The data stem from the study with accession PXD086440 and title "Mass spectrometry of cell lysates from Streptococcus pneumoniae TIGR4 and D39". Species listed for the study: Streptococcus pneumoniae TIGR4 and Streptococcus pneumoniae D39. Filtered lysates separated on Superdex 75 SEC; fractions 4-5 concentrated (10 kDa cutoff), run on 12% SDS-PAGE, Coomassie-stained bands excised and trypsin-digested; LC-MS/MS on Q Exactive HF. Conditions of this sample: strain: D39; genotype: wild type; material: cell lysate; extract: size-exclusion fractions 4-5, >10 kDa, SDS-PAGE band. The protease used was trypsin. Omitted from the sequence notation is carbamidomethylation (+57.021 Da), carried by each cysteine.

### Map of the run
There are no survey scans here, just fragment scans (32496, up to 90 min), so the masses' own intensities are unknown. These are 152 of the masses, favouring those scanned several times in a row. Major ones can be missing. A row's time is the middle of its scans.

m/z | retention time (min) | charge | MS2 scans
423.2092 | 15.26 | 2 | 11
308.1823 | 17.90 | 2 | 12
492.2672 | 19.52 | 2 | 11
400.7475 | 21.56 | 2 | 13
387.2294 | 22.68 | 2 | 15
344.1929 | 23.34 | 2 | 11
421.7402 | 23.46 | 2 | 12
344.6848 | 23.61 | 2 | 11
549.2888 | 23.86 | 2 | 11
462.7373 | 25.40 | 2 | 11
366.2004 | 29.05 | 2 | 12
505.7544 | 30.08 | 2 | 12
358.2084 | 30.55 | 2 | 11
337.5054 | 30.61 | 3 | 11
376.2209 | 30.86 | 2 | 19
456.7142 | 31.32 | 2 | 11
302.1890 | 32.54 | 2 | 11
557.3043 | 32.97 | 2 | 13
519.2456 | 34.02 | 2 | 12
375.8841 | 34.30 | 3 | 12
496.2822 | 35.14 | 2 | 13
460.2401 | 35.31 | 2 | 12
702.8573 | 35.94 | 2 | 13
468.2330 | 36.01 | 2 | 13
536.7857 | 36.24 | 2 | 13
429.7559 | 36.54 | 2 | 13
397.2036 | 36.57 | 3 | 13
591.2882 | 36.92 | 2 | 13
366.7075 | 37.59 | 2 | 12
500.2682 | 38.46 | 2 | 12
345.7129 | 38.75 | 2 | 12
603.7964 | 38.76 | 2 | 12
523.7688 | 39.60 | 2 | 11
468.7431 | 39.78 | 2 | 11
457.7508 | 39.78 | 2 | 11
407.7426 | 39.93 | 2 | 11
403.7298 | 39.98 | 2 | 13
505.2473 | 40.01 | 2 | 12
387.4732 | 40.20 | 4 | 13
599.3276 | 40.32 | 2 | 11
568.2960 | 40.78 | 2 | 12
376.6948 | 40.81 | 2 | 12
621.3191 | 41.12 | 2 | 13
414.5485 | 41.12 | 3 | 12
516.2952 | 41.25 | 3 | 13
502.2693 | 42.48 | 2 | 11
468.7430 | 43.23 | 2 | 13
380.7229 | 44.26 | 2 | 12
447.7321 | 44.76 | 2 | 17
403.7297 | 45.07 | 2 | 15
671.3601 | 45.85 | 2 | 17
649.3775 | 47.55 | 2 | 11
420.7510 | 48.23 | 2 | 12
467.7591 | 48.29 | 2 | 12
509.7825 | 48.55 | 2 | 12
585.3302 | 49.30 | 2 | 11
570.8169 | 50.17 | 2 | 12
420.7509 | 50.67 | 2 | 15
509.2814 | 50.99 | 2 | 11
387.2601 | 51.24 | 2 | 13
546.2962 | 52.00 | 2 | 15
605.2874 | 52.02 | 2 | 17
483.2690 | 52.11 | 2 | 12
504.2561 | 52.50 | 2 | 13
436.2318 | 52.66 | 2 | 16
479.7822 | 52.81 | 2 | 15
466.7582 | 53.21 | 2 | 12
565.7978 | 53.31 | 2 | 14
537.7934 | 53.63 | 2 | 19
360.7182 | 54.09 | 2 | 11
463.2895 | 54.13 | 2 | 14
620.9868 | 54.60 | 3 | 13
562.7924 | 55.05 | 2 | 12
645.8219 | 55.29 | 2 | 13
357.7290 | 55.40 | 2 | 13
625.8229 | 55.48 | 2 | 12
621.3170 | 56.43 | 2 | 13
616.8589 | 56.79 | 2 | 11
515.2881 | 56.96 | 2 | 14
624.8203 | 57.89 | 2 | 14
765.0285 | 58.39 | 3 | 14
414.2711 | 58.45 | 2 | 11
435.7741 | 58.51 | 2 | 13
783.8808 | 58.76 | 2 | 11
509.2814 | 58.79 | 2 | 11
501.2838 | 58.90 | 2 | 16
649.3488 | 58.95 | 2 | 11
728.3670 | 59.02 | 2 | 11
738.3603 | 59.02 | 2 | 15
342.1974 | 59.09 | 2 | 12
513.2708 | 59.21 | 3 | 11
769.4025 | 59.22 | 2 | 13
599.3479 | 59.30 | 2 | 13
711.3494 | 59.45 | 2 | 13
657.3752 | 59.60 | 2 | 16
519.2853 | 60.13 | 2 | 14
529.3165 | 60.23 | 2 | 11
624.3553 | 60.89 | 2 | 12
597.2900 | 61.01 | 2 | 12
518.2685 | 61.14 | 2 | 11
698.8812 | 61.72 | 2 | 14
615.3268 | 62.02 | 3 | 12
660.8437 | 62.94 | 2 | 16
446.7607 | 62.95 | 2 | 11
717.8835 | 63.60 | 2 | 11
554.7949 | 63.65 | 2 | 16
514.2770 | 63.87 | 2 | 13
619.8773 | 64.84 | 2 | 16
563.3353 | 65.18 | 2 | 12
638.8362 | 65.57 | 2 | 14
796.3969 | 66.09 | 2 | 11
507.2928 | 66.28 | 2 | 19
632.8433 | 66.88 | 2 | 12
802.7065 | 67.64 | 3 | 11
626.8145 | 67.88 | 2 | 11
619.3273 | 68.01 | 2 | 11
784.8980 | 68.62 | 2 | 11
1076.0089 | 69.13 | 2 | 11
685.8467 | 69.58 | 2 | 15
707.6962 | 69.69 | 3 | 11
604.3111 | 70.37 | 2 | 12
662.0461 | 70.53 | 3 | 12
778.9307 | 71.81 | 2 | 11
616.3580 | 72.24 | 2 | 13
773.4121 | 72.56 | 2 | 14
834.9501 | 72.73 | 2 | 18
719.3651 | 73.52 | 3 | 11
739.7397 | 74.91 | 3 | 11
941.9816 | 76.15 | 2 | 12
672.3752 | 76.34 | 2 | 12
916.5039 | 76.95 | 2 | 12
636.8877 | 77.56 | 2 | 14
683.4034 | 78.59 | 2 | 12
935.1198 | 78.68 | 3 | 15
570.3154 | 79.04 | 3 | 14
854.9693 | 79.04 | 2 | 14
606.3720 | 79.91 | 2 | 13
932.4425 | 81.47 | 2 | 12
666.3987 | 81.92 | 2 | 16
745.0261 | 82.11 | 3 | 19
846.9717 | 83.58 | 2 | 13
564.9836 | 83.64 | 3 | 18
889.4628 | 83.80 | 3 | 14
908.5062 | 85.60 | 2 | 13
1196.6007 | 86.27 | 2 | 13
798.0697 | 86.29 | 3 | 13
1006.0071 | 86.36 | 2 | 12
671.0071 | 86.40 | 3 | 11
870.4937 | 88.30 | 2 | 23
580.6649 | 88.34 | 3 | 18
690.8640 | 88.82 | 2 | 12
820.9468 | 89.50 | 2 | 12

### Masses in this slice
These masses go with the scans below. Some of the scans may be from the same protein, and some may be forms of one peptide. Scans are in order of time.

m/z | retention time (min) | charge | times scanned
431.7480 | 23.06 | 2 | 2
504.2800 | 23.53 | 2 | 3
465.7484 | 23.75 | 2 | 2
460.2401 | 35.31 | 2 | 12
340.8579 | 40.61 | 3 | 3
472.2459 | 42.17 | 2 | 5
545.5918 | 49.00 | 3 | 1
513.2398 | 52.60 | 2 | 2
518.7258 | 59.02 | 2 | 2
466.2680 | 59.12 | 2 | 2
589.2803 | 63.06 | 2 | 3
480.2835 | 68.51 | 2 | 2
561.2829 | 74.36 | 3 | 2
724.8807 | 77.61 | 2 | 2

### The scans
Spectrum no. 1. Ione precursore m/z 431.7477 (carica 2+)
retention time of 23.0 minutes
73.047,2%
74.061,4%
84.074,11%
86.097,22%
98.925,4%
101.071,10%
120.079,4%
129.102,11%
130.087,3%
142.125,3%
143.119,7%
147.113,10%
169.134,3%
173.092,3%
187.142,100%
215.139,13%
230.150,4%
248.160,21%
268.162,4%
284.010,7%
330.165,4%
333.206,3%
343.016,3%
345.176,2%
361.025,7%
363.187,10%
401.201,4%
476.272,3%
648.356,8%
Peptide candidates:
1) TLATIDTK - 99%
Peak assignments:
mz,ion
187.142,a2
86.097,Imm-L/I
248.160,y2
215.139,b2
129.102,y1-H2O
363.187,y3
147.113,y1
648.356,y6
74.061,a1
330.165,internal-TID
401.201,internal-ATID
268.162,b3-H2O
230.150,y2-H2O
476.272,y4
130.087,y1-NH3
173.092,internal-AT
345.176,y3-H2O

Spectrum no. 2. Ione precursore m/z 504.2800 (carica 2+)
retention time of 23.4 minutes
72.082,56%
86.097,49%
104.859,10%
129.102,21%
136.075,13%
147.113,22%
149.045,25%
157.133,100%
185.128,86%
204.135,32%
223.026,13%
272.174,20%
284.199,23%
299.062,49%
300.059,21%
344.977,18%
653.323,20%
Peptide candidates:
1) ALVAGGYQTK - 90%
Peak assignments:
mz,ion
157.133,a2
185.128,b2
72.082,Imm-V
86.097,Imm-L/I
284.199,b3
147.113,y1
129.102,y1-H2O
653.323,y6
136.075,Imm-Y

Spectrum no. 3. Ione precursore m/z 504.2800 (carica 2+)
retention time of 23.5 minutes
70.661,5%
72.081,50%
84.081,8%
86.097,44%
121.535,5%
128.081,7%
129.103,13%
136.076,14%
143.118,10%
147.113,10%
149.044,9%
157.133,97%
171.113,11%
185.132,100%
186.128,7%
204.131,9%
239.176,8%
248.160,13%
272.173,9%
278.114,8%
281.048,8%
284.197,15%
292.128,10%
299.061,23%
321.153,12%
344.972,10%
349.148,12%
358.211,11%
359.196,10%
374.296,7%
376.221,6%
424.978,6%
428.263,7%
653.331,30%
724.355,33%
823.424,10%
The same precursor as scan 2 and at about the same time. Recurring here: that scan's b3, y1 and y6.
Peptide candidates:
1) ALVAGGYQTK - 99%
Peak assignments:
mz,ion
157.133,a2
72.081,Imm-V
86.097,Imm-L/I
724.355,y7
653.331,y6
284.197,b3
136.076,Imm-Y
129.103,y1-H2O
248.160,y2
349.148,internal-GYQ
171.113,internal-VA
358.211,y3-H2O
143.118,internal-VA-CO
823.424,y8
292.128,internal-YQ
359.196,y3-NH3
147.113,y1
278.114,internal-GGY
84.081,Imm-K-NH3
376.221,y3

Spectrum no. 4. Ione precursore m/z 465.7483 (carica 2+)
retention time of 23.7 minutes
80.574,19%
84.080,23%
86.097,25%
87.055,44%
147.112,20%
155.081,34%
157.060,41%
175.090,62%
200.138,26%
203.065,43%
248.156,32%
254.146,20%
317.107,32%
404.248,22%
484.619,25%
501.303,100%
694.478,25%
Peptide candidates:
1) SDNIPGVTK - 99%
Peak assignments:
mz,ion
501.303,y5
87.055,Imm-N
203.065,b2
155.081,internal-PG
317.107,b3
86.097,Imm-L/I
84.080,Imm-K-NH3
404.248,y4
147.112,y1

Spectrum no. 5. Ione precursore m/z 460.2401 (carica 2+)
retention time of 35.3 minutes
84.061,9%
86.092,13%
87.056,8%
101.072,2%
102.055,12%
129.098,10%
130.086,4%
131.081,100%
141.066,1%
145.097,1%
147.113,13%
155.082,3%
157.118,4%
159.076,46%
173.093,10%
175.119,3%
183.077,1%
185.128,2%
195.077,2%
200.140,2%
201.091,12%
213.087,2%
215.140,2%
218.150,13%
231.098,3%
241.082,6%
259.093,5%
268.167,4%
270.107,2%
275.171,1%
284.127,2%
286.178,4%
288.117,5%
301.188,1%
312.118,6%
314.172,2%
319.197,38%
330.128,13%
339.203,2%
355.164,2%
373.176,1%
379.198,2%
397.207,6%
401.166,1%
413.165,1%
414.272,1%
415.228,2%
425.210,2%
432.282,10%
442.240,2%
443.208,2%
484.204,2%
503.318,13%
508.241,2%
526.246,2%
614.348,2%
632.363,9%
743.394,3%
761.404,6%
Peptide candidates:
1) SAEEAITAK - 99%
Peak assignments:
mz,ion
131.081,a2
159.076,b2
319.197,y3
503.318,y5
218.150,y2
147.113,y1
330.128,internal-AEE
102.055,Imm-E
173.093,internal-TA
432.282,y4
632.363,y6
312.118,internal-AEE-H2O
761.404,y7
241.082,internal-EE-H2O
259.093,internal-EE
288.117,b3
130.086,y1-NH3
286.178,internal-AIT
268.167,internal-AIT-H2O
231.098,internal-EE-CO
743.394,y7-H2O
155.082,internal-TA-H2O
614.348,y6-H2O
215.140,internal-IT
314.172,internal-EAI
185.128,internal-AI
270.107,b3-H2O
200.140,y2-H2O
301.188,y3-H2O
401.166,internal-AEEA
145.097,internal-TA-CO
414.272,y4-H2O
141.066,b2-H2O

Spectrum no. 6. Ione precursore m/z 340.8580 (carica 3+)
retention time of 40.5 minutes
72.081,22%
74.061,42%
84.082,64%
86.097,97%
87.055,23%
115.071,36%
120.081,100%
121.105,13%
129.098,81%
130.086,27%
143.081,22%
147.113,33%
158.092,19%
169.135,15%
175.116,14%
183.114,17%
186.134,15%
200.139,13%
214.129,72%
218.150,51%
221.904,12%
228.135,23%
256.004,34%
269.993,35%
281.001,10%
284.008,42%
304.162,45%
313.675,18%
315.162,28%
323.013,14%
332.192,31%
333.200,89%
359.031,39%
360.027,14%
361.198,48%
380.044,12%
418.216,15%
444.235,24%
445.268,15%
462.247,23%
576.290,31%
Peptide candidates:
1) RGFTNINAK - 99%
Peak assignments:
mz,ion
120.081,Imm-F
86.097,Imm-L/I
333.200,a3
214.129,b2
84.082,Imm-K-NH3
218.150,y2
361.198,b3
74.061,y1++
147.113,y1
576.290,b5
332.192,y3
315.162,y3-NH3
130.086,y1-NH3
444.235,b4-H2O
87.055,Imm-N
228.135,internal-NI
462.247,b4
186.134,a2
200.139,y2-H2O

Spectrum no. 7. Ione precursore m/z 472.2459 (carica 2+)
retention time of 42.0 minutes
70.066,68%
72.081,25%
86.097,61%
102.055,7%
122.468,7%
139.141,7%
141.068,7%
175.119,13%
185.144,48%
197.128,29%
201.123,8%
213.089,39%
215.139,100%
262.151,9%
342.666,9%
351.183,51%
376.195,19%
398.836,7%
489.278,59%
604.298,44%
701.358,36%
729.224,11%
Peptide candidates:
1) ELPDINSR - 99%
Peak assignments:
mz,ion
215.139,a2
70.066,Imm-P
86.097,Imm-L/I
489.278,y4
351.183,y6++
213.089,internal-PD
701.358,y6
376.195,y3
175.119,y1
262.151,y2
342.666,y6-NH3++
102.055,a1

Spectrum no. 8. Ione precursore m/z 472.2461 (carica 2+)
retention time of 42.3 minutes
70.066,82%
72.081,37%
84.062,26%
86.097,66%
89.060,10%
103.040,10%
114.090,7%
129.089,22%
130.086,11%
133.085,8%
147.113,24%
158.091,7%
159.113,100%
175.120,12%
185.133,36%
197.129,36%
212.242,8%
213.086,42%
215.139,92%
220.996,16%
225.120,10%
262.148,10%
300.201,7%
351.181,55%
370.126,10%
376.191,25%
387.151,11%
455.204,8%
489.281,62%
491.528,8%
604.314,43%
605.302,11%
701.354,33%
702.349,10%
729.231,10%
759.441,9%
The same precursor as scan 7 and at about the same time. Shared peaks include that scan's y1, y2, y3, y4, y6 and y6++.
Peptide candidates:
1) ELPDINSR - 99%
Peak assignments:
mz,ion
215.139,a2
70.066,Imm-P
86.097,Imm-L/I
489.281,y4
351.181,y6++
604.314,y5
213.086,internal-PD
701.354,y6
376.191,y3
175.120,y1
262.148,y2
225.120,b2-H2O
455.204,b4
158.091,y1-NH3

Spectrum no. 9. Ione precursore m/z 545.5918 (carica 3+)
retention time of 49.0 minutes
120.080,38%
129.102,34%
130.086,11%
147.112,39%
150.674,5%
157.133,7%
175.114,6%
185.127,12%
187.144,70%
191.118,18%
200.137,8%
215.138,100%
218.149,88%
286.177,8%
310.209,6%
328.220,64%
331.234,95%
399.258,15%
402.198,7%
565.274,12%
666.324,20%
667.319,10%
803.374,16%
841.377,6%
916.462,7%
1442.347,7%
Peptide candidates:
1) AFQEGADIHTSTAMR - 90%
Peak assignments:
mz,ion
120.080,Imm-F
666.324,y6
191.118,a2
803.374,y7
565.274,y5
916.462,y8
402.198,y7++

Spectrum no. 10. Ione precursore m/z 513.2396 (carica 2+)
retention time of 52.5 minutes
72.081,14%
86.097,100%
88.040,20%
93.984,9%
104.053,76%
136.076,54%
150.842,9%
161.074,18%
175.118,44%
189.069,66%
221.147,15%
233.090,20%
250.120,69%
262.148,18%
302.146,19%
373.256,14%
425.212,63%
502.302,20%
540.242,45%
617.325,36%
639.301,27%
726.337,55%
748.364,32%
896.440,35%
Peptide candidates:
1) NYMDEVVR - 99%
Peak assignments:
mz,ion
104.053,Imm-M
250.120,a2
136.076,Imm-Y
175.118,y1
617.325,y5
748.364,y6
88.040,Imm-D
502.302,y4
373.256,y3
72.081,Imm-V

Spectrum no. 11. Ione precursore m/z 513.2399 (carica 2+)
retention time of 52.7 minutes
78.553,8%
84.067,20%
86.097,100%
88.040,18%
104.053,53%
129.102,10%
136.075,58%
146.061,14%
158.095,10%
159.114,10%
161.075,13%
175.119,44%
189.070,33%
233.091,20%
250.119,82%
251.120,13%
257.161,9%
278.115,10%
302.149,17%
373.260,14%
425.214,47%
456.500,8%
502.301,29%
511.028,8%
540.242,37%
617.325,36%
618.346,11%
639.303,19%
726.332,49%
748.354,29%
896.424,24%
Same precursor as scan 10 and at about the same time. The peaks in common include scan 10's y1, y3, y4, y5 and y6.
Peptide candidates:
1) NYMDEVVR - 99%
Peak assignments:
mz,ion
250.119,a2
136.075,Imm-Y
104.053,Imm-M
175.119,y1
617.325,y5
502.301,y4
748.354,y6
88.040,Imm-D
373.260,y3
278.115,b2
158.095,y1-NH3
257.161,y2-NH3

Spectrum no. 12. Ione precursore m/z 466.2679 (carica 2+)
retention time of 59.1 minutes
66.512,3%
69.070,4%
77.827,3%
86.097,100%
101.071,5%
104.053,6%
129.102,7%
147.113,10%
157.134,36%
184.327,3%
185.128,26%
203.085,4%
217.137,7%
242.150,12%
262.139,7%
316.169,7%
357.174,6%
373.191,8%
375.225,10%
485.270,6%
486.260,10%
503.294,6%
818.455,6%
Peptide candidates:
1) IAMIQLDK - 99%
Peak assignments:
mz,ion
86.097,Imm-L/I
157.134,a2
185.128,b2
242.150,internal-IQ
375.225,y3
147.113,y1
486.260,y4-NH3
373.191,internal-MIQ
129.102,y1-H2O
262.139,y2
316.169,b3
485.270,y4-H2O
104.053,Imm-M
818.455,y7
101.071,Imm-Q
203.085,internal-AM

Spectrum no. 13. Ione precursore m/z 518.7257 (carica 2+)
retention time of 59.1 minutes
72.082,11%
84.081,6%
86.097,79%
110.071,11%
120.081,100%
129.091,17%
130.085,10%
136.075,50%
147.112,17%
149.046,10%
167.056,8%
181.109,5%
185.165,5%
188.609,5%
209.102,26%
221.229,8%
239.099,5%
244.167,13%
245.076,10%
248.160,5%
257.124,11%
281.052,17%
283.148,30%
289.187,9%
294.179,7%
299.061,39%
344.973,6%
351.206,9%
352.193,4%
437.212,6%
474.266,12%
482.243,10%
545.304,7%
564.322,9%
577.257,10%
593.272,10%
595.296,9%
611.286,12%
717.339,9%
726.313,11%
Peptide candidates:
1) FYDEMGFK - 99%
Peak assignments:
mz,ion
120.081,Imm-F
136.075,Imm-Y
283.148,a2
147.112,y1
611.286,y5
726.313,y6
482.243,y4
593.272,y5-H2O
245.076,internal-DE
130.085,y1-NH3
351.206,y3
294.179,y2
84.081,Imm-K-NH3

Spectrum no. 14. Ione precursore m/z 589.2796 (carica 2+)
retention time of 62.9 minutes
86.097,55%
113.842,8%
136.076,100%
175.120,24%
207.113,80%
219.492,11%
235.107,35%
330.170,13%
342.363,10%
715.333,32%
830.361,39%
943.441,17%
Peptide candidates:
1) AYIDTYFER - 99%
Peak assignments:
mz,ion
136.076,Imm-Y
207.113,a2
86.097,Imm-L/I
830.361,y6
235.107,b2
715.333,y5
175.120,y1
943.441,y7

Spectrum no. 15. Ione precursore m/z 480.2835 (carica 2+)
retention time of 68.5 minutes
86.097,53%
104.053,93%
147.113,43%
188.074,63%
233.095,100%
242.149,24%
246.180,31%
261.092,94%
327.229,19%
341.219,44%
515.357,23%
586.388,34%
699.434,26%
Peptide candidates:
1) MEIAGIVVK - 99%
Peak assignments:
mz,ion
233.095,a2
261.092,b2
104.053,Imm-M
86.097,Imm-L/I
341.219,internal-AGIV
147.113,y1
586.388,y6
246.180,y2
242.149,internal-IAG
515.357,y5

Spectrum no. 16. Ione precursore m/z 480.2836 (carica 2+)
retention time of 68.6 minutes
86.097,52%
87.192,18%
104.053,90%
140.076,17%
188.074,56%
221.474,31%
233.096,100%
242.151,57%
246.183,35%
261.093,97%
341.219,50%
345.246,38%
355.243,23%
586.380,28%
Peptide candidates:
1) MEIAGIVVK - 90%
Peak assignments:
mz,ion
233.096,a2
261.093,b2
104.053,Imm-M
242.151,internal-IAG
86.097,Imm-L/I
341.219,internal-AGIV
345.246,y3
246.183,y2

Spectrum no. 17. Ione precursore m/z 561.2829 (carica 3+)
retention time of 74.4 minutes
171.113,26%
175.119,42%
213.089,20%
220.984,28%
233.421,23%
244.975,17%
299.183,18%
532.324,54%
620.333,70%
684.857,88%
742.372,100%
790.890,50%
Peptide candidates:
1) TPDEFREQFPFIR - 99%
Peak assignments:
mz,ion
742.372,y11++
684.857,y10++
620.333,y9++
532.324,y4
790.890,y12++
175.119,y1
171.113,a2
213.089,internal-PD

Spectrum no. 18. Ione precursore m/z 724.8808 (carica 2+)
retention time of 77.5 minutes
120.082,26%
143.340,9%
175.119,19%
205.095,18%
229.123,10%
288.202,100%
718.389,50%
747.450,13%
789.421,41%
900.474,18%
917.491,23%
Peptide candidates:
1) FGVDLQAPAFDIR - 99%
Peak assignments:
mz,ion
288.202,y2
718.389,y6
789.421,y7
120.082,Imm-F
917.491,y8
175.119,y1
900.474,y8-NH3
205.095,b2

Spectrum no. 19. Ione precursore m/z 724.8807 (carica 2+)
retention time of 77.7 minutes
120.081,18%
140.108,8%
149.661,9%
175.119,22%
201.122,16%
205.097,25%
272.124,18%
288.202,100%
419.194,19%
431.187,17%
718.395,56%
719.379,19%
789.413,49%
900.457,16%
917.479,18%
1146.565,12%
Same precursor as scan 18 and at about the same time. The peaks in common include that scan's b2, y1, y2, y6, y7 and y8.
Peptide candidates:
1) FGVDLQAPAFDIR - 99%
Peak assignments:
mz,ion
288.202,y2
718.395,y6
789.413,y7
205.097,b2
175.119,y1
419.194,b4
120.081,Imm-F
917.479,y8
272.124,internal-GVD
900.457,y8-NH3

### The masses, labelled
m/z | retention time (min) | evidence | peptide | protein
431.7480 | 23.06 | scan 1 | TLATIDTK | polA
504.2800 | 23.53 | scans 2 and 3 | ALVAGGYQTK | polA
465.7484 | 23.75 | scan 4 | SDNIPGVTK | polA
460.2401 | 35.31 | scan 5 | SAEEAITAK | rplO
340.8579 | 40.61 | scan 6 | RGFTNINAK | rplO
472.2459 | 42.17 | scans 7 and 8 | ELPDINSR | polA
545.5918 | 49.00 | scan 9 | AFQEGADIHTSTAMR | polA
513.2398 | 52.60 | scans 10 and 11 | NYMDEVVR | polA
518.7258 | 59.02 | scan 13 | FYDEMGFK | polA
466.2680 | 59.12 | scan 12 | IAMIQLDK | polA
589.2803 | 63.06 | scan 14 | AYIDTYFER | polA
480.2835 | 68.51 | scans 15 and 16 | MEIAGIVVK | a variant or close relative of polA
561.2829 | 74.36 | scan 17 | TPDEFREQFPFIR | polA
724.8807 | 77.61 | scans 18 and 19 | FGVDLQAPAFDIR | polA

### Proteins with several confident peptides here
- Scans 1, 2, 3, 4, 7, 8, 9, 10, 11, 12, 13, 14, 15, 16, 17, 18 and 19: 12 peptides of DNA polymerase I (polA, P59199) or of its close relatives.
- Scans 5 and 6: 2 peptides of Large ribosomal subunit protein uL15 (rplO, Q04ML7). These scans cover residues 64-72 and 131-139 of its 146 residues.